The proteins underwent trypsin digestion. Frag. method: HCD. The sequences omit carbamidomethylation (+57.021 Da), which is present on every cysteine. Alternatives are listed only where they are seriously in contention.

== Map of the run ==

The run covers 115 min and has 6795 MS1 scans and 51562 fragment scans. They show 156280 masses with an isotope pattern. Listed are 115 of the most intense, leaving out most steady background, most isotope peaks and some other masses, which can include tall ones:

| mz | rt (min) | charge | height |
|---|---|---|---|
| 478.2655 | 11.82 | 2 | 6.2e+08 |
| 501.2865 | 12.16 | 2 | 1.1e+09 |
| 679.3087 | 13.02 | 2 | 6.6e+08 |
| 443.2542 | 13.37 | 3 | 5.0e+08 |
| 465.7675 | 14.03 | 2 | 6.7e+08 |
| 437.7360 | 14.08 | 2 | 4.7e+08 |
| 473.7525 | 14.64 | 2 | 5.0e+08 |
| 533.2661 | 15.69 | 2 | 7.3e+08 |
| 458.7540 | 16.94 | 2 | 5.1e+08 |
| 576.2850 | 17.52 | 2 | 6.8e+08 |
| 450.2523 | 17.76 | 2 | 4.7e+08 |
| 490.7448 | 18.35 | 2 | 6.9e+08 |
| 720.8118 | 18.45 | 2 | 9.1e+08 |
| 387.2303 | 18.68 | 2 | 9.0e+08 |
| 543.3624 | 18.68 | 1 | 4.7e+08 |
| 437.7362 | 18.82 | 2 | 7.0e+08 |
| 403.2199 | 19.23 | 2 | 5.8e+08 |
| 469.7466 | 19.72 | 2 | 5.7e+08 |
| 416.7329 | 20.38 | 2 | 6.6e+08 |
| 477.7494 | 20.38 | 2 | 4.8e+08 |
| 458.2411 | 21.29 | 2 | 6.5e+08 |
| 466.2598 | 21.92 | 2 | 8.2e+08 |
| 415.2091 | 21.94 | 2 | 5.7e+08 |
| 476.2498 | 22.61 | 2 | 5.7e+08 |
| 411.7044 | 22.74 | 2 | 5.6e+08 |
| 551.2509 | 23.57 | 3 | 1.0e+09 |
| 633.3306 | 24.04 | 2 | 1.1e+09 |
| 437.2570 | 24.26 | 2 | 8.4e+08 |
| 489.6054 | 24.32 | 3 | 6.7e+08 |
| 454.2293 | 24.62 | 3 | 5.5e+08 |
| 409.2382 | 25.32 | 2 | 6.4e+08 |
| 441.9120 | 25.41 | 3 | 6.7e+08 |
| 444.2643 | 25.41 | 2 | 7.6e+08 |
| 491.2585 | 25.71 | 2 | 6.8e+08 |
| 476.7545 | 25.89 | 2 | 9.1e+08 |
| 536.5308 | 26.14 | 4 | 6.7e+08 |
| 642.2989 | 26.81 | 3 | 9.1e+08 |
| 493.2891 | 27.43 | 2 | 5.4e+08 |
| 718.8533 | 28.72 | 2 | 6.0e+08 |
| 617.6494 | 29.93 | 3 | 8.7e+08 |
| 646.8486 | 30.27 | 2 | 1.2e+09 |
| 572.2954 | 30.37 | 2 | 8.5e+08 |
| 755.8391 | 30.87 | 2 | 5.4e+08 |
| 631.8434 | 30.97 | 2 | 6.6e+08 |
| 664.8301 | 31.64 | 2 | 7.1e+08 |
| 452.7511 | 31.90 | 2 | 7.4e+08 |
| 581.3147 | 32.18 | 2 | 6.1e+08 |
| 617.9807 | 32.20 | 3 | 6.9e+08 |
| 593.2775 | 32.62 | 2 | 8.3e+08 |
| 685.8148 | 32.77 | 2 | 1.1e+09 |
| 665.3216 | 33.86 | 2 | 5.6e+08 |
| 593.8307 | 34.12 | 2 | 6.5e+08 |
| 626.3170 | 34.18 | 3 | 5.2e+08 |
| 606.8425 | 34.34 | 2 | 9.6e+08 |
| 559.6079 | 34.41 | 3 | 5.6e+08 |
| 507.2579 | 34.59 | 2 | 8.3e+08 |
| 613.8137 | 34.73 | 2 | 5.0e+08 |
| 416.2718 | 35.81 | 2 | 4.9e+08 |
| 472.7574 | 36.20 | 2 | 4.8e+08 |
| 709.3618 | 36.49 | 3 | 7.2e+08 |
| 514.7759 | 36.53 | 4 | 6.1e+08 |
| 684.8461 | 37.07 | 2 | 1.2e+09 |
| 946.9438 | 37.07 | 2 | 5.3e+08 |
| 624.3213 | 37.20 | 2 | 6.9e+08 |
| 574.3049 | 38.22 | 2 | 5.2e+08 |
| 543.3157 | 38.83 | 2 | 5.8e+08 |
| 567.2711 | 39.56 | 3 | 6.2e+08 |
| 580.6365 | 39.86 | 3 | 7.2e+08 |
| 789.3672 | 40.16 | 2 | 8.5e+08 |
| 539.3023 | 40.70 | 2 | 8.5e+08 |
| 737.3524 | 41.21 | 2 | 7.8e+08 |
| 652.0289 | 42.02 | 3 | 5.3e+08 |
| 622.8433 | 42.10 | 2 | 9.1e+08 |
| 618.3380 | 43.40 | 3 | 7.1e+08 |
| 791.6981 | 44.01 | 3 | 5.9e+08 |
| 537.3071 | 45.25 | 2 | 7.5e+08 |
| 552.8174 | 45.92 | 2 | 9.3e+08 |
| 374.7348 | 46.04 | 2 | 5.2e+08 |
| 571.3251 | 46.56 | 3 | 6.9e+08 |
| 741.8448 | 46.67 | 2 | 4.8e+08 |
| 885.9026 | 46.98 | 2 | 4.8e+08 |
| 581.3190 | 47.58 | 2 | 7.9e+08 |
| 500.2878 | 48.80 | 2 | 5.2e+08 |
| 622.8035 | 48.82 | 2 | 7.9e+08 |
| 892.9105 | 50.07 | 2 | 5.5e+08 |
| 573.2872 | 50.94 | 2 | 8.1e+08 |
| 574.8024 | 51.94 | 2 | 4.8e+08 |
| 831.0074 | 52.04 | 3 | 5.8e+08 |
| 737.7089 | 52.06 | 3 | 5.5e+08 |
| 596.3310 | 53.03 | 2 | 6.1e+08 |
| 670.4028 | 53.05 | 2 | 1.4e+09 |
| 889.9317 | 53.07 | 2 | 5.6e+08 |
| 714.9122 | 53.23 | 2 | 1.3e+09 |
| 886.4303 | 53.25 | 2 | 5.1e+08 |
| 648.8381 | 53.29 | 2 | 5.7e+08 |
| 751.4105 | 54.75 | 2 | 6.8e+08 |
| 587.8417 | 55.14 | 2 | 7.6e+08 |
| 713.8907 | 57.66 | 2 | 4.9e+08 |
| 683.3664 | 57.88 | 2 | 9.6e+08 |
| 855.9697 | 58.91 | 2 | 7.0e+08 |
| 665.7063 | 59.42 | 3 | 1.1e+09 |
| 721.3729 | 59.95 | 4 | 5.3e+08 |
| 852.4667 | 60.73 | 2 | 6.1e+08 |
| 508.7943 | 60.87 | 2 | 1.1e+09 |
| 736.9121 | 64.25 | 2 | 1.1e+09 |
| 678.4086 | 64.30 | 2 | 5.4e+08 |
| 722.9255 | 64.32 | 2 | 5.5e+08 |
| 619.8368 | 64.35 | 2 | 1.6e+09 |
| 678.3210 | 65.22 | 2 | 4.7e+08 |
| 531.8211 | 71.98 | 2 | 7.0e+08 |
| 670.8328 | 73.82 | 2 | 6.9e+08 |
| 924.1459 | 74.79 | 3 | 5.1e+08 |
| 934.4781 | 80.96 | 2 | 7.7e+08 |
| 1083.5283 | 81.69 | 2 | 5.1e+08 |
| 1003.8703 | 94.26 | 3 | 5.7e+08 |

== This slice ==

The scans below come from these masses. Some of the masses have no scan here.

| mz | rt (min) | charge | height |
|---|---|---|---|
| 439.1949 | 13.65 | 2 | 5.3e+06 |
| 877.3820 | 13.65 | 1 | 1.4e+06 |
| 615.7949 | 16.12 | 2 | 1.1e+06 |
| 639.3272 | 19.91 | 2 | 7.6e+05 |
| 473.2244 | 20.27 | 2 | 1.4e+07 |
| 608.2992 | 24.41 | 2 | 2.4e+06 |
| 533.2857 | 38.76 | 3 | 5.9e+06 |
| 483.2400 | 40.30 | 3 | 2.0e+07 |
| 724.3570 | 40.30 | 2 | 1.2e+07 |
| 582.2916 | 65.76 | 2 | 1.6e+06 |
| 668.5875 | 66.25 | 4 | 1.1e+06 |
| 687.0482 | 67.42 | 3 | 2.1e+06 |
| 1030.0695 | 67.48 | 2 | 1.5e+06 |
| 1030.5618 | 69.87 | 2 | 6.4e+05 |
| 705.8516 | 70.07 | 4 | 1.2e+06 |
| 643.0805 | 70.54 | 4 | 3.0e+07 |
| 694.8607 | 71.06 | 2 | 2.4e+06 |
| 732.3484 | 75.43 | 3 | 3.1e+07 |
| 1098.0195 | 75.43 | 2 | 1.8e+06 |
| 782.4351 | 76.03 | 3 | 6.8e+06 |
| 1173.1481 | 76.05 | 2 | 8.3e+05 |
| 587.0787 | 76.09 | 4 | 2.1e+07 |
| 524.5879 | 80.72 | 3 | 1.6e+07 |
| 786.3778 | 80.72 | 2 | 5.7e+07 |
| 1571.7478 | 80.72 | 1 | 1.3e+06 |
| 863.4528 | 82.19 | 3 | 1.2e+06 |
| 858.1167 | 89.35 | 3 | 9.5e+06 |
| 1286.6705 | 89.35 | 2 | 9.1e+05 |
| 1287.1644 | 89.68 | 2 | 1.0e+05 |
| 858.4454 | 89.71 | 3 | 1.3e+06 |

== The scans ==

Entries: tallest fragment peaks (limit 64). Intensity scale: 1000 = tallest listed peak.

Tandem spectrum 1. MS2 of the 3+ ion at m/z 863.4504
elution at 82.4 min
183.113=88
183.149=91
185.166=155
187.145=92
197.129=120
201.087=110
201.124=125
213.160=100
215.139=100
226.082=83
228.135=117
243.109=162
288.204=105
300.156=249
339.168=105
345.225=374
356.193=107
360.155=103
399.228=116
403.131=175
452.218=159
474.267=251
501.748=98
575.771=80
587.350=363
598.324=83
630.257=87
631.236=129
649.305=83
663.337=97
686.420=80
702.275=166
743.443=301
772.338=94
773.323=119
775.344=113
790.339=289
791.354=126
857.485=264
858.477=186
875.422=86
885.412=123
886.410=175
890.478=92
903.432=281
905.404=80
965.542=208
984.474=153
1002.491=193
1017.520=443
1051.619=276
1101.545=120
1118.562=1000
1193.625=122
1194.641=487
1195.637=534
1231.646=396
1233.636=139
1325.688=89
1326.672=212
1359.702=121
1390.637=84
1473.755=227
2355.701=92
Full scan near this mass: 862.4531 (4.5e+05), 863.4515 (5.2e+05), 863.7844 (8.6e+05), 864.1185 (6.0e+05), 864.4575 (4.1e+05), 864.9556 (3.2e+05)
Fragment assignments: y2 +IR = 288.204 | y3 +G = 345.225 | y4 +E = 474.267 | y5 +L = 587.350 | y6 +V = 686.420 | y7 +G = 743.443 | y8 +N = 857.485 | y9 +C = 1017.520 | y10 +T = 1118.562 | y11 +L = 1231.646 | y12 +Q = 1359.702 | y13 +N = 1473.755 | b8 = 790.339 | b9 +L = 903.432 | b10 +V = 1002.491 | y10-NH3 = 1101.545 | b4-NH3 = 403.131 | b6-H2O = 630.257 | b6-NH3 = 631.236 | b7-NH3 = 702.275 | b8-H2O = 772.338 | b8-NH3 = 773.323 | b9-H2O = 885.412 | b10-H2O = 984.474 | internal-LV-CO = 185.166 | internal-LT-CO = 187.145 | internal-LT-H2O = 197.129 | internal-LV = 213.160 | internal-LT = 215.139 | internal-LN = 228.135 | internal-NQ = 243.109 | internal-IDA = 300.156 | internal-LNQ = 356.193
Sequences that fit:
  QSGM(ox)IDAALVLNQLTCNGVLEGIR | 99%

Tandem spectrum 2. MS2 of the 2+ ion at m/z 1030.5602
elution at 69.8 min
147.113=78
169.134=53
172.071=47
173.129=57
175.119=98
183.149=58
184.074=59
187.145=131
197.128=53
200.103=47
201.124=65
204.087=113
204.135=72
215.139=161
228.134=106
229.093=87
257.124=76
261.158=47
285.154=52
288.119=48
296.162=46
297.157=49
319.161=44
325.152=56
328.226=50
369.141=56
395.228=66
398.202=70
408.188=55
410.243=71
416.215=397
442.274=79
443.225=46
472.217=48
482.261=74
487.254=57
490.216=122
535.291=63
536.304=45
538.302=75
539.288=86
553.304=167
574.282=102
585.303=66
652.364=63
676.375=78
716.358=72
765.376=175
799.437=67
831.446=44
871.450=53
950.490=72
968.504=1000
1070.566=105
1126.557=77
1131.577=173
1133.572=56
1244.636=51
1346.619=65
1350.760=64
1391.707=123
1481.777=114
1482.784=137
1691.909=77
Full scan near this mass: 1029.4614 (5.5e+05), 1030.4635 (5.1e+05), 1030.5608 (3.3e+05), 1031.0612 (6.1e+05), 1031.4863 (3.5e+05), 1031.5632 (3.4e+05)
Fragment assignments: y1 +K = 147.113 | y2 +G = 204.135 | y3 +N(deam) = 319.161 | y4 +P = 416.215 | y5 +A = 487.254 | y6 +S = 574.282 | y9 +PTV = 871.450 | y10 +P = 968.504 | y11 +Y = 1131.577 | y12 +L = 1244.636 | y13 +F = 1391.707 | b2 +TI = 215.139 | b3 +L = 328.226 | b4 +N = 442.274 | y4-H2O = 398.202 | y10-H2O = 950.490 | b2-H2O = 197.128 | b5-NH3 = 482.261 | b6-H2O = 538.302 | b6-NH3 = 539.288 | b7-NH3 = 652.364 | b8-NH3 = 799.437 | a2 = 187.145 | internal-NG = 172.071 | internal-TV-CO = 173.129 | internal-TV = 201.124 | internal-LN = 228.134 | internal-NGG = 229.093 | internal-IF = 261.158 | internal-LNG = 285.154 | internal-PPT = 296.162 | internal-PPTV = 395.228
Sequences that fit:
  TILNGGIFLYPPTVSAPN(deam)GK | 99%

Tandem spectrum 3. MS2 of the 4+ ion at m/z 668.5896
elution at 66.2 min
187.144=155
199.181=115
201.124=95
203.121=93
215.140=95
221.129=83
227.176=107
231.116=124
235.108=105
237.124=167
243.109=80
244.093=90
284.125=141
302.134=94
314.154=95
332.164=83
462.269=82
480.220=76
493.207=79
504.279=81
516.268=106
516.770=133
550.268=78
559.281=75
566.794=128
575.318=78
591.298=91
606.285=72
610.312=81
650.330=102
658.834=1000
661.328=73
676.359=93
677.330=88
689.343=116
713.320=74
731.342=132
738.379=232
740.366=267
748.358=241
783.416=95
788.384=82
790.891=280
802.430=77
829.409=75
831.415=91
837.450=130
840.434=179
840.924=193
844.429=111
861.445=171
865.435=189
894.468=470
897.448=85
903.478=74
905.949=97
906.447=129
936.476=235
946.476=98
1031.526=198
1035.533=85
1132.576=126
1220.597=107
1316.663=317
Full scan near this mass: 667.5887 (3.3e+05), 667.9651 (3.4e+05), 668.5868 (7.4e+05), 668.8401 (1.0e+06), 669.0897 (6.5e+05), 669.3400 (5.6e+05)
Fragment assignments: y4 = 462.269 | y6 +FE = 738.379 | y7 +V = 837.450 | y8 +G = 894.468 | y9 +H = 1031.526 | y9++ = 516.268 | y10 +T = 1132.576 | y10++ = 566.794 | y11++ +S = 610.312 | y12 +P = 1316.663 | y12++ = 658.834 | y13++ +Y = 740.366 | y14++ +T = 790.891 | y15++ +V = 840.434 | y16++ +M = 905.949 | y19+++ +AAI = 689.343 | b4 = 493.207 | b5 +L = 606.285 | b6 +A = 677.330 | b7 +A = 748.358 | b8 +I = 861.445 | y12-NH3++ = 650.330 | y15-H2O++ = 831.415 | b7-NH3 = 731.342 | b8-NH3 = 844.429 | internal-VT = 201.124 | internal-MV-CO = 203.121 | internal-MV = 231.116 | internal-NQ = 243.109 | internal-MVT-H2O = 314.154 | internal-MVT = 332.164 | internal-PSTHG = 480.220 | y9++ M+1 = 516.770 | y16++ M+1 = 906.447
Sequences that fit:
  YSNQLAAIMVTYPSTHGVFESSIR | 99%

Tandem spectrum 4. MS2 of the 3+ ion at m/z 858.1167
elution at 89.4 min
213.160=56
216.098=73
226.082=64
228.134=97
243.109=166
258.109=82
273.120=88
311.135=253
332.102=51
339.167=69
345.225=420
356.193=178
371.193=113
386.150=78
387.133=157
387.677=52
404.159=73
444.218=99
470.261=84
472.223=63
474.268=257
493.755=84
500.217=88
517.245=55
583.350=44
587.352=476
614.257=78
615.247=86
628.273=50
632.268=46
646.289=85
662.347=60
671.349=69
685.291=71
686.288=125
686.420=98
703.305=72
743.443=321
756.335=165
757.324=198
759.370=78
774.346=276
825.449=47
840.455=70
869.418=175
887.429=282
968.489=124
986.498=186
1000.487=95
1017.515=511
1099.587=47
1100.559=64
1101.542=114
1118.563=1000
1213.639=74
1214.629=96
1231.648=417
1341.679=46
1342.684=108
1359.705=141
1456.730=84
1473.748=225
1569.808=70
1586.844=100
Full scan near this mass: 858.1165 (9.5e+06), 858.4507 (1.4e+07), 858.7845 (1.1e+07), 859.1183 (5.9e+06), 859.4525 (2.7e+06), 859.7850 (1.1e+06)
Against scan 1, the neutral mass is about 16.00 Da lighter. Recurring here: scan 1's y5, y6, y7, y9, y10, y11, y12 and y13. Shifted by that mass: scan 1's b8 to 774.346, b9 to 887.429, b10 to 986.498.
Fragment assignments: y3 +GIR = 345.225 | y4 +E = 474.268 | y5 +L = 587.352 | y6 +V = 686.420 | y7 +G = 743.443 | y9 +CN = 1017.515 | y10 +T = 1118.563 | y11 +L = 1231.648 | y12 +Q = 1359.705 | y13 +N = 1473.748 | y14 +L = 1586.844 | b2 +QS = 216.098 | b3 +G = 273.120 | b4 +M = 404.159 | b5 +I = 517.245 | b6 +D = 632.268 | b7 +A = 703.305 | b8 +A = 774.346 | b9 +L = 887.429 | b10 +V = 986.498 | b11 +L = 1099.587 | b13 +NQ = 1341.679 | y8-NH3 = 840.455 | y9-NH3 = 1000.487 | y10-H2O = 1100.559 | y10-NH3 = 1101.542 | y11-NH3 = 1214.629 | y12-NH3 = 1342.684 | y12-H2O++ = 671.349 | y13-NH3 = 1456.730 | y14-NH3 = 1569.808 | b4-H2O = 386.150 | b4-NH3 = 387.133 | b5-NH3 = 500.217 | b6-H2O = 614.257 | b6-NH3 = 615.247 | b7-H2O = 685.291 | b7-NH3 = 686.288 | b8-H2O = 756.335 | b8-NH3 = 757.324 | b9-H2O = 869.418 | b10-H2O = 968.489 | internal-LV = 213.160 | internal-LN = 228.134 | internal-NQ = 243.109 | internal-DAA = 258.109 | internal-CNG = 332.102 | internal-LNQ = 356.193 | internal-IDAA = 371.193
Sequences that fit:
  QSGMIDAALVLNQLTCNGVLEGIR | 99%

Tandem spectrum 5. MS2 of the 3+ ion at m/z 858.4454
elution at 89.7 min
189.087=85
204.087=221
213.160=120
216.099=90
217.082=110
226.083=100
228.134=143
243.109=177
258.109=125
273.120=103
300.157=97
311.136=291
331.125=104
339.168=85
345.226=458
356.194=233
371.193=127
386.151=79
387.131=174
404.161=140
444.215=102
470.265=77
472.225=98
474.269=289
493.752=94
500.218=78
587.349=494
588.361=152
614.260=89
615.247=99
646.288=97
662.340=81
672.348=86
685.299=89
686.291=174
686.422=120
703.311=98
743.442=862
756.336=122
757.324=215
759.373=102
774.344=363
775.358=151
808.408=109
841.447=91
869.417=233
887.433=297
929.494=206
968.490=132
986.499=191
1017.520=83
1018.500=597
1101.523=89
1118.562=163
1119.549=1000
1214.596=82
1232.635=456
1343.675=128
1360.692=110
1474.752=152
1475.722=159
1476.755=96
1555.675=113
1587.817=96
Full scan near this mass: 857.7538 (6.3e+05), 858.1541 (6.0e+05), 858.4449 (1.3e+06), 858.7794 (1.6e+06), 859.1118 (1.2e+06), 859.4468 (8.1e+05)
Relative to scan 4, the neutral mass is about 0.99 Da heavier. The peaks in common include that scan's b8, b9, b10, y3, y4, y5, y6 and y7. Shifted by that mass: that scan's y9 to 1018.500, y10 to 1119.549, y11 to 1232.635, y12 to 1360.692, y14 to 1587.817.
Fragment assignments: y3 +GIR = 345.226 | y4 +E = 474.269 | y5 +L = 587.349 | y6 +V = 686.422 | y7 +G = 743.442 | y9 +CN(deam) = 1018.500 | y10 +T = 1119.549 | y11 +L = 1232.635 | y12 +Q = 1360.692 | y14 +LN = 1587.817 | b2 +QS = 216.099 | b3 +G = 273.120 | b4 +M = 404.161 | b7 +IDA = 703.311 | b8 +A = 774.344 | b9 +L = 887.433 | b10 +V = 986.499 | y8-NH3 = 841.447 | y12-NH3 = 1343.675 | b4-H2O = 386.151 | b4-NH3 = 387.131 | b5-NH3 = 500.218 | b6-H2O = 614.260 | b6-NH3 = 615.247 | b7-H2O = 685.299 | b7-NH3 = 686.291 | b8-H2O = 756.336 | b8-NH3 = 757.324 | b9-H2O = 869.417 | b10-H2O = 968.490 | internal-LV = 213.160 | internal-LN = 228.134 | internal-NQ = 243.109 | internal-DAA = 258.109 | internal-IDA = 300.157 | internal-LNQ = 356.194 | internal-IDAA = 371.193
Sequences that fit:
  QSGMIDAALVLNQLTCN(deam)GVLEGIR | 99%

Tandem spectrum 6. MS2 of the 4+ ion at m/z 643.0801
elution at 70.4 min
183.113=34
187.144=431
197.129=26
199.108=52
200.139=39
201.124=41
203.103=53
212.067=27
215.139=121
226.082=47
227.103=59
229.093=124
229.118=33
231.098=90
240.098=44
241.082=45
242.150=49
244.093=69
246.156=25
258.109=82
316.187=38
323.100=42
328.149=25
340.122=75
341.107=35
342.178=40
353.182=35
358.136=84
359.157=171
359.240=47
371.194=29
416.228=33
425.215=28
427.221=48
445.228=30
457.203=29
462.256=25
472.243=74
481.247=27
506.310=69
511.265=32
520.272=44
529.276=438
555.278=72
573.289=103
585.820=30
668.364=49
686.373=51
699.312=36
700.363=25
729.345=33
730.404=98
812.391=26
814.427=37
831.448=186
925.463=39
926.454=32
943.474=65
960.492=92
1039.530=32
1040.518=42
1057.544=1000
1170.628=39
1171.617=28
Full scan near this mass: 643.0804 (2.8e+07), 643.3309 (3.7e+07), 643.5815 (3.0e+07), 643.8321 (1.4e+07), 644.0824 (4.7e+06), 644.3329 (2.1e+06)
Fragment assignments: y2 +AR = 246.156 | y3 +L = 359.240 | y4 +F = 506.310 | y6 +SH = 730.404 | y7 +T = 831.448 | y7++ = 416.228 | y8 +E = 960.492 | y9 +P = 1057.544 | y9++ = 529.276 | y9+++ = 353.182 | y10 +I = 1170.628 | y10++ = 585.820 | b2 +TI = 215.139 | b3 +T = 316.187 | b4 +E = 445.228 | b5 +Q = 573.289 | b6 +I = 686.373 | b7 +Q = 814.427 | b8 +E = 943.474 | y9-H2O = 1039.530 | y9-NH3 = 1040.518 | y9-H2O++ = 520.272 | b2-H2O = 197.129 | b4-H2O = 427.221 | b5-H2O = 555.278 | b6-H2O = 668.364 | b8-H2O = 925.463 | b8-NH3 = 926.454 | a2 = 187.144 | internal-PE-CO = 199.108 | internal-EV-CO = 201.124 | internal-TE-CO = 203.103 | internal-EN-H2O = 226.082 | internal-PE = 227.103 | internal-NN = 229.093 | internal-EV = 229.118 | internal-TE = 231.098 | internal-EQ-H2O = 240.098 | internal-QI = 242.150 | internal-EN = 244.093 | internal-EQ = 258.109 | internal-PET = 328.149 | internal-NNI = 342.178 | internal-ENN = 358.136 | internal-TEQ = 359.157 | internal-EQI = 371.194 | internal-VENN = 457.203 | internal-ITEQ = 472.243 | internal-PETSHF = 699.312
Sequences that fit:
  TITEQIQEVENNIPETSHFLAR | 99%

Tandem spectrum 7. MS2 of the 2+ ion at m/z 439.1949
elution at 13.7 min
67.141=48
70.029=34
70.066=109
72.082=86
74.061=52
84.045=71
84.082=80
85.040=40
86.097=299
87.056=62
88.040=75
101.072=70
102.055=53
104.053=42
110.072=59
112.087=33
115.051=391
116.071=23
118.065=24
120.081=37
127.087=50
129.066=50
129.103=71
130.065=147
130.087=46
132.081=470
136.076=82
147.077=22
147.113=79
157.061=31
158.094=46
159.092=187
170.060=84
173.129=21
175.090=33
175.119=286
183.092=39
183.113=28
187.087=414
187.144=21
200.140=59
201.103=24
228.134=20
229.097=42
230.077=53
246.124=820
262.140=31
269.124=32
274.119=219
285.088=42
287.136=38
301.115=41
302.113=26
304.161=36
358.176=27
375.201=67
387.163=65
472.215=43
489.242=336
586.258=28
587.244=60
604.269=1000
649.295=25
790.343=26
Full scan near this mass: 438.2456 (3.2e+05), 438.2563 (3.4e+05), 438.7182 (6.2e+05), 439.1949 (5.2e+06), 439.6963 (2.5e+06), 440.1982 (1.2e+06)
Fragment assignments: y1 +R = 175.119 | y2 +E = 304.161 | y3 +A = 375.201 | y4 +N = 489.242 | y5 +D = 604.269 | y6 +W = 790.343 | b2 +SW = 274.119 | y1-NH3 = 158.094 | y2-NH3 = 287.136 | y3-NH3 = 358.176 | y4-NH3 = 472.215 | y5-H2O = 586.258 | y5-NH3 = 587.244 | y6-NH3++ = 387.163 | a2 = 246.124 | internal-DN = 230.077 | internal-DNA = 301.115 | internal-WD = 302.113 | imm(E-H2O) = 84.045 | imm(N) = 87.056 | imm(D) = 88.040 | imm(E) = 102.055 | imm(R-NH3) = 112.087 | imm(W) = 159.092
Sequences that fit:
  SWDNAER | 99%

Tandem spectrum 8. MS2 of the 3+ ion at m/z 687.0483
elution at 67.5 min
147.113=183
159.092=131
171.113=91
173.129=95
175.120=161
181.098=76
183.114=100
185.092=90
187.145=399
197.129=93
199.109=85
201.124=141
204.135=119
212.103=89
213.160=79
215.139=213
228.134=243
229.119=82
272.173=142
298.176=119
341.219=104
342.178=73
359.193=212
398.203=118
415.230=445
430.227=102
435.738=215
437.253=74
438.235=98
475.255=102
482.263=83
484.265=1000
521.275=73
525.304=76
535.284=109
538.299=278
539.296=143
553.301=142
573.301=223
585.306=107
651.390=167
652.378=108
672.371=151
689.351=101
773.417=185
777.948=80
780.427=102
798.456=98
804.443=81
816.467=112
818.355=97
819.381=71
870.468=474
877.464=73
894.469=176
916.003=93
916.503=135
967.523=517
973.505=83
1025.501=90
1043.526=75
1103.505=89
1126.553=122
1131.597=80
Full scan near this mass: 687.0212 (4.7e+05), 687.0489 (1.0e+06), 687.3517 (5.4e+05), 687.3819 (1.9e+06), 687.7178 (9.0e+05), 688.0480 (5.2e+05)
Compared with scan 2, this peptide measures about 0.98 Da lighter. The peaks in common include scan 2's b2, y1 and y2. Moved by the same mass: that scan's y4 to 415.230, y6 to 573.301, y9 to 870.468, y10 to 967.523.
Fragment assignments: y1 +K = 147.113 | y2 +G = 204.135 | y4 +PN = 415.230 | y6 +SA = 573.301 | y7 +V = 672.371 | y8 +T = 773.417 | y9 +P = 870.468 | y9++ = 435.738 | y10 +P = 967.523 | y10++ = 484.265 | b2 +TI = 215.139 | b8 = 816.467 | y4-NH3 = 398.203 | y10-H2O++ = 475.255 | b2-H2O = 197.129 | b5-NH3 = 482.263 | b6-H2O = 538.299 | b7-H2O = 651.390 | b8-H2O = 798.456 | a2 = 187.145 | internal-GI = 171.113 | internal-TV-CO = 173.129 | internal-PT-H2O = 181.098 | internal-TV-H2O = 183.114 | internal-PT = 199.109 | internal-TV = 201.124 | internal-PN = 212.103 | internal-LN = 228.134 | internal-PTV = 298.176 | internal-ILN = 341.219 | internal-LNGG = 342.178 | internal-TVSA = 359.193 | internal-FLYP = 521.275 | internal-PPTVSA = 553.301
Sequences that fit:
  TILNGGIFLYPPTVSAPNGK | 99%

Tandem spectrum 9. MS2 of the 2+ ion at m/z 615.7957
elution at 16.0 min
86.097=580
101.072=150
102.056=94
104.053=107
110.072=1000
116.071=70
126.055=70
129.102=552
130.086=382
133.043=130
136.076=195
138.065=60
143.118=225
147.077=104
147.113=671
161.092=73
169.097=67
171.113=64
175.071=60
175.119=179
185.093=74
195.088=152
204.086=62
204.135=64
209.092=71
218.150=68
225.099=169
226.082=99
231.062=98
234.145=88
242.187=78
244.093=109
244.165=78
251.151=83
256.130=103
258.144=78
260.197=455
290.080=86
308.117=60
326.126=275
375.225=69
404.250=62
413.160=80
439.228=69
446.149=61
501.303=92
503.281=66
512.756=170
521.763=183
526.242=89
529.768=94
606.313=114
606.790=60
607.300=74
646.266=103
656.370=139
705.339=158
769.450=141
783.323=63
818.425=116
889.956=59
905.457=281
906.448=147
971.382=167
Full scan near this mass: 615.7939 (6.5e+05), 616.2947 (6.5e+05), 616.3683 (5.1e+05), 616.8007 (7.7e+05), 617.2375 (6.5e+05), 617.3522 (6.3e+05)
Fragment assignments: y1 +K = 147.113 | y2 +I = 260.197 | y3 +D = 375.225 | y4 +Q = 503.281 | y6 +SD = 705.339 | y7 +L = 818.425 | y8 +S = 905.457 | y9++ +H = 521.763 | b3 +MGH = 326.126 | b4 +S = 413.160 | b5 +L = 526.242 | b9 = 971.382 | y1-H2O = 129.102 | y1-NH3 = 130.086 | y2-H2O = 242.187 | y9-H2O++ = 512.756 | b3-H2O = 308.117 | p-H2O++ = 606.790 | internal-GH = 195.088 | internal-HS = 225.099 | internal-DQ = 244.093 | internal-SDQD = 446.149 | imm(L/I) = 86.097 | imm(Q) = 101.072 | imm(M) = 104.053 | imm(H) = 110.072
Sequences that fit:
  MGHSLSDQDIK | 99%

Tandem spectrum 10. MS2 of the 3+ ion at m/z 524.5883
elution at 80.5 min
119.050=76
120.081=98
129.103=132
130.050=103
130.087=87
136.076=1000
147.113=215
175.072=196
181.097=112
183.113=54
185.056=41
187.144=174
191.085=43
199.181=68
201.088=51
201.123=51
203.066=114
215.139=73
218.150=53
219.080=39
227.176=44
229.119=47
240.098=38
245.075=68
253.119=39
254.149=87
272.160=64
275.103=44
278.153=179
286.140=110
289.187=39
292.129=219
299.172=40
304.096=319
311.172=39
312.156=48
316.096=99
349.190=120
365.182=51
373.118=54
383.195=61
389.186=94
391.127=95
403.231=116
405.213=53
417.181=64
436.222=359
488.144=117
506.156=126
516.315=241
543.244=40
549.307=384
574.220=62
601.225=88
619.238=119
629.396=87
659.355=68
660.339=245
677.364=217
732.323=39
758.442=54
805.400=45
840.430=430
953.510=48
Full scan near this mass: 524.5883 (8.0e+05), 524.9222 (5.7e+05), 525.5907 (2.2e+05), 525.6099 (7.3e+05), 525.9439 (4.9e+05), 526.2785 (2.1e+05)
Fragment assignments: y1 +K = 147.113 | y2 +M = 278.153 | y3 +A = 349.190 | y4 +S = 436.222 | y5 +L = 549.307 | y6 +Q = 677.364 | y7 +Y = 840.430 | y8 +I = 953.510 | b2 +DS = 203.066 | b4 +MG = 391.127 | b5 +D = 506.156 | b6 +L = 619.238 | b7 +I = 732.323 | y1-H2O = 129.103 | y1-NH3 = 130.087 | y6-H2O = 659.355 | y6-NH3 = 660.339 | b2-H2O = 185.056 | b3-H2O = 316.096 | b4-H2O = 373.118 | b5-H2O = 488.144 | b6-H2O = 601.225 | a2 = 175.072 | internal-LS-H2O = 183.113 | internal-SM-CO = 191.085 | internal-LI-CO = 199.181 | internal-LS = 201.123 | internal-SM = 219.080 | internal-LI = 227.176 | internal-DL = 229.119 | internal-LSA-H2O = 254.149 | internal-LSA = 272.160 | internal-GDL = 286.140 | internal-YQ = 292.129 | internal-MGD = 304.096 | internal-IYQ = 405.213 | internal-MGDL = 417.181 | imm(Y) = 136.076
Sequences that fit:
  DSMGDLIYQLSAMK | 99%

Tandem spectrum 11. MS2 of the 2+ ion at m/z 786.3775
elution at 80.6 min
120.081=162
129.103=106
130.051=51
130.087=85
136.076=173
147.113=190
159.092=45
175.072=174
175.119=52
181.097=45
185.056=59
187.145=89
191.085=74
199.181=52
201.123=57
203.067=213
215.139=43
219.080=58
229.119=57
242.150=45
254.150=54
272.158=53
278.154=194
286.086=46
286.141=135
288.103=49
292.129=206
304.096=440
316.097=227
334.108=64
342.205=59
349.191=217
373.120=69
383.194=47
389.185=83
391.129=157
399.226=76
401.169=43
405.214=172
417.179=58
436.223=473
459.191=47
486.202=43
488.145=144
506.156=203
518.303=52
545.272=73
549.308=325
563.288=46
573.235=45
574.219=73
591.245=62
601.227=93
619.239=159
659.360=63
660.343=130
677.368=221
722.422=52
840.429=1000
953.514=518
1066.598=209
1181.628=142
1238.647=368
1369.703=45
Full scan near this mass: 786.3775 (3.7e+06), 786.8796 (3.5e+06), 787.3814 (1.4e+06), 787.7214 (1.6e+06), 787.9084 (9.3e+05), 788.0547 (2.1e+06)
The same neutral mass as scan 10, in a different charge state and at about the same time. Shared peaks include that scan's y1, y2, y3, y4, y5, y6, y7 and y8.
Fragment assignments: y1 +K = 147.113 | y2 +M = 278.154 | y3 +A = 349.191 | y4 +S = 436.223 | y5 +L = 549.308 | y6 +Q = 677.368 | y7 +Y = 840.429 | y8 +I = 953.514 | y9 +L = 1066.598 | y10 +D = 1181.628 | y11 +G = 1238.647 | b2 +DS = 203.067 | b3 +M = 334.108 | b4 +G = 391.129 | b5 +D = 506.156 | b6 +L = 619.239 | y1-H2O = 129.103 | y1-NH3 = 130.087 | y6-H2O = 659.360 | y6-NH3 = 660.343 | b2-H2O = 185.056 | b3-H2O = 316.097 | b4-H2O = 373.120 | b5-H2O = 488.145 | b6-H2O = 601.227 | a2 = 175.072 | a6 = 591.245 | internal-SM-CO = 191.085 | internal-LS = 201.123 | internal-SM = 219.080 | internal-DL = 229.119 | internal-QL = 242.150 | internal-LSA-H2O = 254.150 | internal-LSA = 272.158 | internal-GDL = 286.141 | internal-YQ = 292.129 | internal-MGD = 304.096 | internal-DLI = 342.205 | internal-GDLI = 399.226 | internal-IYQ = 405.214 | internal-MGDL = 417.179 | imm(Y) = 136.076
Sequences that fit:
  DSMGDLIYQLSAMK | 99%

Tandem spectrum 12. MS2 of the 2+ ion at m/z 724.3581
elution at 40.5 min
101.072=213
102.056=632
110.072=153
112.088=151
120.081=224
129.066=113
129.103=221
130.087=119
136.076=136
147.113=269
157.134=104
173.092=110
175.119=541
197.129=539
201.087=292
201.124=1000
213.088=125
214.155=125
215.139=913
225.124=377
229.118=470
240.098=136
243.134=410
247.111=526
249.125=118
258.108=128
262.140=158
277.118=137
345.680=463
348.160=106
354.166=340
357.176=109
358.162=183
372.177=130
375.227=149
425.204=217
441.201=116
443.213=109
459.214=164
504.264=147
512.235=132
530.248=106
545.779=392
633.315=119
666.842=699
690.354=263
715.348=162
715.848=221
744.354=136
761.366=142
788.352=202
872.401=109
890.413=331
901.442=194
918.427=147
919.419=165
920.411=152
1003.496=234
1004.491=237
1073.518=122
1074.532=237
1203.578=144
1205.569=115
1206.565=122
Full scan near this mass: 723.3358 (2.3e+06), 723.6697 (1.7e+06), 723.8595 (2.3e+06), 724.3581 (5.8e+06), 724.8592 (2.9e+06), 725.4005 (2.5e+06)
Fragment assignments: y1 +R = 175.119 | y5 = 690.354 | y9++ = 545.779 | y11++ +LE = 666.842 | b2 +DL = 229.118 | b3 +E = 358.162 | b5 +TA = 530.248 | y6-NH3 = 788.352 | y7-NH3 = 901.442 | y9-NH3 = 1073.518 | b4-H2O = 441.201 | b5-H2O = 512.235 | a2 = 201.124 | p-H2O++ = 715.348 | p-NH3++ = 715.848 | imm(E) = 102.056 | imm(R-NH3) = 112.088
Sequences that fit:
  DLETALDEETRR | 99%

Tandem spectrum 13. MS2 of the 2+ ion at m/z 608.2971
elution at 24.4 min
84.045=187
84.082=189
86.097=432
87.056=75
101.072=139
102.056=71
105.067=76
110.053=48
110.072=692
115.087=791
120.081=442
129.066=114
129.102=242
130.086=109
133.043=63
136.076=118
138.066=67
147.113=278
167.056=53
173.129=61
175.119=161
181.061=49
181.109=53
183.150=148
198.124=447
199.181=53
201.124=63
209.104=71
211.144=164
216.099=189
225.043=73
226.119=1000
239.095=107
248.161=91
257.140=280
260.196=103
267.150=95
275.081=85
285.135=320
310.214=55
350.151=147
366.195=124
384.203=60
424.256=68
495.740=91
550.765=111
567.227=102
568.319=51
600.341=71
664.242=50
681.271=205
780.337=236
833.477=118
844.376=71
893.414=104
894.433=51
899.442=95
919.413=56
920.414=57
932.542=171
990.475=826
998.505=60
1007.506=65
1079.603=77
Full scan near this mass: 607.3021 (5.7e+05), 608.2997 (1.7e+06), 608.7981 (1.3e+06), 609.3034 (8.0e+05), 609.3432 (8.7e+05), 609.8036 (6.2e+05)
Fragment assignments: y1 +K = 147.113 | y4 +CME = 567.227 | y5 +N = 681.271 | y6 +V = 780.337 | y7 +L = 893.414 | y8 +P = 990.475 | y8++ = 495.740 | b2 +PQ = 226.119 | y1-H2O = 129.102 | y1-NH3 = 130.086 | y5-NH3 = 664.242 | y9-H2O++ = 550.765 | a2 = 198.124 | internal-PLV = 310.214 | internal-PLVN = 424.256 | imm(E-H2O) = 84.045 | imm(K-NH3) = 84.082 | imm(L/I) = 86.097 | imm(N) = 87.056 | imm(Q) = 101.072 | imm(E) = 102.056 | imm(C(cam)) = 133.043
Sequences that fit:
  PQPLVNCMEK | 99%

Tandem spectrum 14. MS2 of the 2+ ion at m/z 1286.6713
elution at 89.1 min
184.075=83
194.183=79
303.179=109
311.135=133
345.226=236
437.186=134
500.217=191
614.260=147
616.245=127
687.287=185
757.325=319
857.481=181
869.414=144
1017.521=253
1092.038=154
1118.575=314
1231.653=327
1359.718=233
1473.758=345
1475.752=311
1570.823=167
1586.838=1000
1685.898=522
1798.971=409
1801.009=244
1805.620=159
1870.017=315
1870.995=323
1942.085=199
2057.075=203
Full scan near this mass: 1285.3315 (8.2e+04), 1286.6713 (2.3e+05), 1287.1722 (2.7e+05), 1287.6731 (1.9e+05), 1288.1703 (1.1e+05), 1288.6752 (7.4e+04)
Same neutral mass as scan 4, at another charge and at about the same time. The peaks in common include that scan's y3, y9, y10, y11, y12, y13 and y14.
Fragment assignments: y3 +GIR = 345.226 | y8 = 857.481 | y9 +C = 1017.521 | y10 +T = 1118.575 | y11 +L = 1231.653 | y12 +Q = 1359.718 | y13 +N = 1473.758 | y14 +L = 1586.838 | y15 +V = 1685.898 | y16 +L = 1798.971 | y17 +A = 1870.017 | b5-NH3 = 500.217 | b6-H2O = 614.260 | b8-NH3 = 757.325 | b9-H2O = 869.414
Sequences that fit:
  QSGMIDAALVLNQLTCNGVLEGIR | 90%

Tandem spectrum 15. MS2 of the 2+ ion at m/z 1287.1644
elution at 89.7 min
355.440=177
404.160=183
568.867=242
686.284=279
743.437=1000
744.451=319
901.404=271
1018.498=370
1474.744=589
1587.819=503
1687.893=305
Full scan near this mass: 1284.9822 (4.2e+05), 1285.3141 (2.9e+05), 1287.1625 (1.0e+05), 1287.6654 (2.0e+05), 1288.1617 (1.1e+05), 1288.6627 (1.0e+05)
The same neutral mass as scan 5, in a different charge state and at about the same time. Recurring here: scan 5's b4, y7, y9 and y14.
Fragment assignments: y7 = 743.437 | y9 +CN(deam) = 1018.498 | y13 = 1474.744 | y14 +L = 1587.819 | b4 = 404.160 | b7-NH3 = 686.284
Sequences that fit:
  QSGMIDAALVLNQLTCN(deam)GVLEGIR | 60%

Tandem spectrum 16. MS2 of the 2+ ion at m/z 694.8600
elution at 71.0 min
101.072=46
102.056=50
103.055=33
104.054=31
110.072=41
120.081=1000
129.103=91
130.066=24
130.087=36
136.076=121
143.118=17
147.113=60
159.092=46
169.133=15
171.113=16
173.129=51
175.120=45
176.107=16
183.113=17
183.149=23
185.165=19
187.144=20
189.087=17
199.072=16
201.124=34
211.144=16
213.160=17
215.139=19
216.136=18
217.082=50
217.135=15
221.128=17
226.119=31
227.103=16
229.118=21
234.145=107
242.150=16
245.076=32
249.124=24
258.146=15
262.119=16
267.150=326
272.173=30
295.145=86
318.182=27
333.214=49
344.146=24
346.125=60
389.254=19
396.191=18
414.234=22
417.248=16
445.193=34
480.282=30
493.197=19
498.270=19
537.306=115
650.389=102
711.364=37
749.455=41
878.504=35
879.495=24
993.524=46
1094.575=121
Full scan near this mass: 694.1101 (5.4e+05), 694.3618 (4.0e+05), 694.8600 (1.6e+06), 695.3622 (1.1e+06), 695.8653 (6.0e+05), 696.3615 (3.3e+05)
Fragment assignments: y1 +K = 147.113 | y2 +S = 234.145 | y3 +V = 333.214 | y4 +F = 480.282 | y5 +G = 537.306 | y6 +I = 650.389 | y7 +V = 749.455 | y8 +E = 878.504 | y9 +D = 993.524 | y10 +T = 1094.575 | b2 +FF = 295.145 | b3 +T = 396.191 | y1-H2O = 129.103 | y1-NH3 = 130.087 | y2-H2O = 216.136 | a2 = 267.150 | internal-IG-CO = 143.118 | internal-IG = 171.113 | internal-VI-CO = 185.165 | internal-TD-CO = 189.087 | internal-TD-H2O = 199.072 | internal-EV-CO = 201.124 | internal-VI = 213.160 | internal-TD = 217.082 | internal-FT-CO = 221.128 | internal-EV = 229.118 | internal-DE = 245.076 | internal-FT = 249.124 | internal-IGF = 318.182 | internal-DEV = 344.146 | internal-TDE = 346.125 | internal-VIGF = 417.248 | internal-TDEV = 445.193 | internal-FTDE = 493.197 | imm(E) = 102.056 | imm(F) = 120.081
Sequences that fit:
  FFTDEVIGFVSK | 99%

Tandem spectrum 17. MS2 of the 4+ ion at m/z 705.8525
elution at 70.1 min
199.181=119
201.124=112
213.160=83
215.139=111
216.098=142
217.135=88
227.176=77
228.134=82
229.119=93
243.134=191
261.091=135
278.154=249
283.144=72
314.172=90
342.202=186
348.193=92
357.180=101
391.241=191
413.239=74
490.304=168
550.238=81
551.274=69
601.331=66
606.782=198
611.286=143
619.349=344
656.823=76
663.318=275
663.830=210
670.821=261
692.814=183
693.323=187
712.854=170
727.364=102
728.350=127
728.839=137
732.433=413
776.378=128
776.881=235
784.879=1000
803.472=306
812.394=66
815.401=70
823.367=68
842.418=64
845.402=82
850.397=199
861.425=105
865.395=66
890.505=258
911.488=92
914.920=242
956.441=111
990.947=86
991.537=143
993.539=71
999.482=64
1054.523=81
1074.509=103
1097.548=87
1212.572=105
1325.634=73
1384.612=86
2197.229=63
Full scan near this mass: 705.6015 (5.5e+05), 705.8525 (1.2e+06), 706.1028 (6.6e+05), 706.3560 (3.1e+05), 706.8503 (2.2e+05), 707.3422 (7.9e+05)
Fragment assignments: y2 +MK = 278.154 | y3 +L = 391.241 | y4 +V = 490.304 | y5 +E = 619.349 | y6 +I = 732.433 | y7 +A = 803.472 | y8 +S = 890.505 | y9 +T = 991.537 | b3 +IAY = 348.193 | b7 = 861.425 | b9 +HV = 1097.548 | b10 +D = 1212.572 | b10++ = 606.782 | b11++ +Q = 670.821 | b12++ +L = 727.364 | b13++ +D = 784.879 | b14++ +M = 850.397 | b15++ +E = 914.920 | y5-H2O = 601.331 | b13-NH3++ = 776.378 | b16-H2O++ = 956.441 | internal-LD-CO = 201.124 | internal-VL = 213.160 | internal-IE-CO = 215.139 | internal-LD = 229.119 | internal-IE = 243.134 | internal-ME = 261.091 | internal-AIE = 314.172 | internal-IEV = 342.202 | internal-DQL = 357.180 | internal-AIEV = 413.239 | b13-NH3++ M+1 = 776.881
Sequences that fit:
  IAYFTQHHVDQLDMETSAIEVLMK picked at isotope +1 | 99%

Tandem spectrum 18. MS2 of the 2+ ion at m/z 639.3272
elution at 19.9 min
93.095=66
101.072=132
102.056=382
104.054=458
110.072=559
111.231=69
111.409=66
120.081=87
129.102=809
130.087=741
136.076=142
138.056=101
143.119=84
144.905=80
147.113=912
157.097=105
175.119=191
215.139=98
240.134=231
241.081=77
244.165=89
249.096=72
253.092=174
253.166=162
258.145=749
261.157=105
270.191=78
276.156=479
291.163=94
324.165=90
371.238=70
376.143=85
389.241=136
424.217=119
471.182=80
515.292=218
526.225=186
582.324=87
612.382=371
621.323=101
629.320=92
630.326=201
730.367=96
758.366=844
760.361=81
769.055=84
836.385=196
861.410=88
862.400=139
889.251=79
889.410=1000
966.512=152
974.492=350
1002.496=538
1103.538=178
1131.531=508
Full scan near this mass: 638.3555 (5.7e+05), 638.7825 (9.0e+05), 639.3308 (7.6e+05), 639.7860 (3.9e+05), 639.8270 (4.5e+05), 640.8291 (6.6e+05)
Fragment assignments: y1 +K = 147.113 | y2 +E = 276.156 | y3 +L = 389.241 | b2 +LR = 270.191 | b5 +ETE = 629.320 | b6 +E = 758.366 | b7 +M = 889.410 | b8 +L = 1002.496 | b9 +E = 1131.531 | y1-H2O = 129.102 | y1-NH3 = 130.087 | y2-H2O = 258.145 | y6-H2O = 760.361 | y7-H2O = 861.410 | b2-NH3 = 253.166 | a3 = 371.238 | a8 = 974.492 | a9 = 1103.538 | p-H2O++ = 630.326 | imm(E) = 102.056 | imm(M) = 104.054
Sequences that fit:
  LRETEEMLEK | 99%

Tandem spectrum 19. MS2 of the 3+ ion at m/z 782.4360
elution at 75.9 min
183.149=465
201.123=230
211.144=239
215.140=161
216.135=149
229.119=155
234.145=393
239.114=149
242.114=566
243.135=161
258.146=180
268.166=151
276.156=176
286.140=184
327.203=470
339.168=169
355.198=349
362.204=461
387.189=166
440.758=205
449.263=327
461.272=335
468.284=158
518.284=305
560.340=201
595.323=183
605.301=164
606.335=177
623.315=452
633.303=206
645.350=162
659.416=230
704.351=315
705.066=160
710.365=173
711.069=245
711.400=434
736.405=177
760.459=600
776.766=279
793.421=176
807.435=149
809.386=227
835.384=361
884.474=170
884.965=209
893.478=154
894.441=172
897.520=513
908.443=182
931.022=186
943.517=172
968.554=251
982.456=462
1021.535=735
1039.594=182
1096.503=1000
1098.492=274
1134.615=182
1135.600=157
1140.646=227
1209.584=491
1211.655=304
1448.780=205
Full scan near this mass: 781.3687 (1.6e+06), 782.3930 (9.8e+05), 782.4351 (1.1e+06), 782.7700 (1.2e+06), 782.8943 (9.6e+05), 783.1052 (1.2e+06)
Fragment assignments: y2 +SK = 234.145 | y4 +GA = 362.204 | y5 +V = 461.272 | y6 +V = 560.340 | y7 +V = 659.416 | y8 +T = 760.459 | y9 +H = 897.520 | y9++ = 449.263 | y10 +A = 968.554 | y11 +A = 1039.594 | y12 +T = 1140.646 | y13++ +A = 606.335 | y22+++ = 711.069 | b6 = 623.315 | b7 +I = 736.405 | b9 +DG = 908.443 | b10 +L = 1021.535 | b11 +I = 1134.615 | b15 = 1448.780 | b16++ +H = 793.421 | b18++ +TV = 893.478 | y2-H2O = 216.135 | b6-H2O = 605.301 | b18-H2O++ = 884.474 | a6 = 595.323 | p-NH3+++ = 776.766 | internal-TV = 201.123 | internal-DL = 229.119 | internal-TH = 239.114 | internal-DLG = 286.140 | internal-VVGA = 327.203 | internal-DLGT = 387.189 | y22+++ M+1 = 711.400
Sequences that fit:
  VDLGTHIDGLIATAAHTVVVGASK | 99%

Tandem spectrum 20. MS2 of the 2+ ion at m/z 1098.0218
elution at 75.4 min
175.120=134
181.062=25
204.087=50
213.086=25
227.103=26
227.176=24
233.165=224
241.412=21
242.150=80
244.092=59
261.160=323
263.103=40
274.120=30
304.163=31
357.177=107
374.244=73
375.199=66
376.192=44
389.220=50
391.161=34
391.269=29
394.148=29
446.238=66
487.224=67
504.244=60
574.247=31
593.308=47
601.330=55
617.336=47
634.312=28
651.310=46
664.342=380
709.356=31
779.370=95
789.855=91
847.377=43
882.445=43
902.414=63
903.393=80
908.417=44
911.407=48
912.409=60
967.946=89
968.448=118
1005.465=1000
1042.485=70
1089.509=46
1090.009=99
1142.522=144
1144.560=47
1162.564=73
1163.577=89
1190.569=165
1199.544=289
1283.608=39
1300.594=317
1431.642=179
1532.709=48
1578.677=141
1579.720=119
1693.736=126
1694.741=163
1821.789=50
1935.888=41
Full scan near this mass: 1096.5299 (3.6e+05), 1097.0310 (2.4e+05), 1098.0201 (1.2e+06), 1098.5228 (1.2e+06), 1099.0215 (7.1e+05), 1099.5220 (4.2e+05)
Fragment assignments: y1 +R = 175.120 | y2 +E = 304.163 | y3 +A = 375.199 | y4 +A = 446.238 | y5 +F = 593.308 | y6 +A = 664.342 | y7 +D = 779.370 | y8 +E = 908.417 | y9 +P = 1005.465 | y10 +H = 1142.522 | y11 +G = 1199.544 | y12 +T = 1300.594 | y13 +M = 1431.642 | y14++ +F = 789.855 | y15 +D = 1693.736 | y15++ = 847.377 | y16 +Q = 1821.789 | y16++ = 911.407 | y17++ +L = 967.946 | b2 +LF = 261.160 | b3 +L = 374.244 | b5 +QD = 617.336 | b10 = 1190.569 | b16-NH3++ = 902.414 | a2 = 233.165 | p-NH3++ = 1089.509 | internal-PE = 227.103 | internal-LQ = 242.150 | internal-QD = 244.092 | internal-DF = 263.103 | internal-LQD = 357.177 | internal-FLQ = 389.220 | internal-QDF = 391.161 | internal-FLQD = 504.244 | y17++ M+1 = 968.448 | p-NH3++ M+1 = 1090.009 | y15 M+1 = 1694.741
Sequences that fit:
  LFLQDFMTGHPEDAFAAER | 99%

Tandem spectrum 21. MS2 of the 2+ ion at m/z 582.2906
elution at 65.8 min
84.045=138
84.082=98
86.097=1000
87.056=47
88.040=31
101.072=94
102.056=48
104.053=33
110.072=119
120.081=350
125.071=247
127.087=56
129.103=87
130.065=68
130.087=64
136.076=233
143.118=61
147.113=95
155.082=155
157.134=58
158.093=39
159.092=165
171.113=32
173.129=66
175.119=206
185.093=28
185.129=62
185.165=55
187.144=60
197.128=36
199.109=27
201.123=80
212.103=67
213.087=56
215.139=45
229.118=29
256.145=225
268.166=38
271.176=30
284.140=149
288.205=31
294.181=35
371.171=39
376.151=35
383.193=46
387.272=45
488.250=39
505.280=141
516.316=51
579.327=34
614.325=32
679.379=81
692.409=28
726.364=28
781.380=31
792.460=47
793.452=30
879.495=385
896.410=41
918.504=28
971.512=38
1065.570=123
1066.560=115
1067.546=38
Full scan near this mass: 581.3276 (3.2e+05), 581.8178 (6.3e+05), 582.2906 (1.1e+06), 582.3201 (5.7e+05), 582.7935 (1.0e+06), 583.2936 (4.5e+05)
Fragment assignments: y1 +K = 147.113 | y2 +F = 294.181 | y4 +PN = 505.280 | y6 +FE = 781.380 | y7 +D = 896.410 | b2 +PG = 155.082 | b3 +L = 268.166 | b4 +D = 383.193 | y1-H2O = 129.103 | y1-NH3 = 130.087 | y4-NH3 = 488.250 | a2 = 127.087 | imm(E-H2O) = 84.045 | imm(K-NH3) = 84.082 | imm(L/I) = 86.097 | imm(N) = 87.056 | imm(D) = 88.040 | imm(E) = 102.056 | imm(F) = 120.081
Sequences that fit:
  PGLDFEPNFK | 80%

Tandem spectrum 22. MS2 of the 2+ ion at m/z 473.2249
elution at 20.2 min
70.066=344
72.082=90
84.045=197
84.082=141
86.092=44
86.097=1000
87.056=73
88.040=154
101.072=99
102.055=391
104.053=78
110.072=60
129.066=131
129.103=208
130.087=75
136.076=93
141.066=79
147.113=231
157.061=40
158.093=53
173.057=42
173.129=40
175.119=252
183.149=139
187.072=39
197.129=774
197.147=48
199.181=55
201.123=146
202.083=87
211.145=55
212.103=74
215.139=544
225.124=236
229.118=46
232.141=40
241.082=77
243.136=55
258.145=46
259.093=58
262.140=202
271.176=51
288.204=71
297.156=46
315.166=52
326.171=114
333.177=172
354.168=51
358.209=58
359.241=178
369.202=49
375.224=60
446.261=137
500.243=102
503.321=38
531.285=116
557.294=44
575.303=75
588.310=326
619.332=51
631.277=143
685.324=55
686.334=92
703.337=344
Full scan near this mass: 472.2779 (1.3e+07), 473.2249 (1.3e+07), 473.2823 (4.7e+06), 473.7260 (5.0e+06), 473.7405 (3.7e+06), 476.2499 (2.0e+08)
Fragment assignments: y1 +R = 175.119 | y2 +G = 232.141 | y3 +H = 369.202 | y4 +M = 500.243 | y5 +M = 631.277 | b2 +NS = 202.083 | b3 +L = 315.166 | y1-NH3 = 158.093 | b3-H2O = 297.156 | a1 = 87.056 | imm(L/I) = 86.097 | imm(M) = 104.053 | imm(H) = 110.072
Sequences that fit:
  NSLMMHGR | 85%

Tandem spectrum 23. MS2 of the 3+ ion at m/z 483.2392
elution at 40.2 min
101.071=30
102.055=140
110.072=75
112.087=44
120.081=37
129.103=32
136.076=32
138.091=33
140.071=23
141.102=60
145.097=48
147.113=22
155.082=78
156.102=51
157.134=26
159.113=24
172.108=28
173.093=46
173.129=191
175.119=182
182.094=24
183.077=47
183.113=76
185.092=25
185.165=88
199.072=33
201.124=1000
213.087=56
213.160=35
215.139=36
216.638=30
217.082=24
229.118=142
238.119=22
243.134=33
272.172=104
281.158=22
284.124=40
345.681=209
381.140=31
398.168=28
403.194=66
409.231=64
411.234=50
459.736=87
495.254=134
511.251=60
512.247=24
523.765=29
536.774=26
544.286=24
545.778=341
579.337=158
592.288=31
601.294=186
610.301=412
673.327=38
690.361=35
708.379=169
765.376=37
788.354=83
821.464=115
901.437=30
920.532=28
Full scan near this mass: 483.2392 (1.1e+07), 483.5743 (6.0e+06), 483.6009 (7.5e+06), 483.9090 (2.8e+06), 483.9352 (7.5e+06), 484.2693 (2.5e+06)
The same neutral mass as scan 12, at another charge and at about the same time. Recurring here: scan 12's b2, y1 and y9++.
Fragment assignments: y1 +R = 175.119 | y3++ +TR = 216.638 | y4++ +E = 281.158 | y5++ +E = 345.681 | y6++ +D = 403.194 | y7++ +L = 459.736 | y8++ +A = 495.254 | y9++ +T = 545.778 | y10++ +E = 610.301 | b2 +DL = 229.118 | y4-NH3 = 544.286 | y5-NH3 = 673.327 | y6-NH3 = 788.354 | y7-NH3 = 901.437 | y9-H2O++ = 536.774 | y10-H2O++ = 601.294 | a2 = 201.124 | internal-TA-CO = 145.097 | internal-TA-H2O = 155.082 | internal-TA = 173.093 | internal-LE-CO = 215.139 | internal-LE = 243.134 | imm(E) = 102.055 | imm(R-NH3) = 112.087
Sequences that fit:
  DLETALDEETRR | 99%
Apparently also in the isolation window: QAESLVLEGLHPR/3 at m/z 483.60, with y2 = 272.172 | y3 = 409.231 | y5 = 579.337 | y6 = 708.379 | y7 = 821.464 | y8 = 920.532

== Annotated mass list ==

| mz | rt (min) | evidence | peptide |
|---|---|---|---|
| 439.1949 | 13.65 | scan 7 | SWDNAER |
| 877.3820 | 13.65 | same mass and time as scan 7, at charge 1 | SWDNAER |
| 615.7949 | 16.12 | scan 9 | MGHSLSDQDIK |
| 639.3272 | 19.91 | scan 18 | LRETEEMLEK |
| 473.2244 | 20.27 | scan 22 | NSLMMHGR |
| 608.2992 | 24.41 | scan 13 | PQPLVNCMEK |
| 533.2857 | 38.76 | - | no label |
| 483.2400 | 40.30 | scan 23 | DLETALDEETRR |
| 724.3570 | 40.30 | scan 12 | DLETALDEETRR |
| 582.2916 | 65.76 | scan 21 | PGLDFEPNFK (uncertain) |
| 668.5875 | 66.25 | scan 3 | YSNQLAAIMVTYPSTHGVFESSIR |
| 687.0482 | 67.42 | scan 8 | TILNGGIFLYPPTVSAPNGK |
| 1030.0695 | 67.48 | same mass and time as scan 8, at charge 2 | TILNGGIFLYPPTVSAPNGK |
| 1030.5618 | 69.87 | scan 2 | TILNGGIFLYPPTVSAPN(deam)GK |
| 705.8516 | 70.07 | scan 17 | IAYFTQHHVDQLDMETSAIEVLMK picked at isotope +1 |
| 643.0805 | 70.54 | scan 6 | TITEQIQEVENNIPETSHFLAR |
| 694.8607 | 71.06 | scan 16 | FFTDEVIGFVSK |
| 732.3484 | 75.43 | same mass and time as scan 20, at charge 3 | LFLQDFMTGHPEDAFAAER |
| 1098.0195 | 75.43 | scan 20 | LFLQDFMTGHPEDAFAAER |
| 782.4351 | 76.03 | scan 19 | VDLGTHIDGLIATAAHTVVVGASK |
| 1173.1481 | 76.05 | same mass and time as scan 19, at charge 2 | VDLGTHIDGLIATAAHTVVVGASK |
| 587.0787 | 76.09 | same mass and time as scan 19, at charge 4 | VDLGTHIDGLIATAAHTVVVGASK |
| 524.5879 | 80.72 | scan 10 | DSMGDLIYQLSAMK |
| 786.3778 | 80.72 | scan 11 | DSMGDLIYQLSAMK |
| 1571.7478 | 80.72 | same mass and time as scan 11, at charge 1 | DSMGDLIYQLSAMK |
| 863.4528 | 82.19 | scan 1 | QSGM(ox)IDAALVLNQLTCNGVLEGIR |
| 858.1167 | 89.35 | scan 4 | QSGMIDAALVLNQLTCNGVLEGIR |
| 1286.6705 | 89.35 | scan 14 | QSGMIDAALVLNQLTCNGVLEGIR |
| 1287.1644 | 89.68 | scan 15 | QSGMIDAALVLNQLTCN(deam)GVLEGIR (uncertain) |
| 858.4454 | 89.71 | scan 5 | QSGMIDAALVLNQLTCN(deam)GVLEGIR |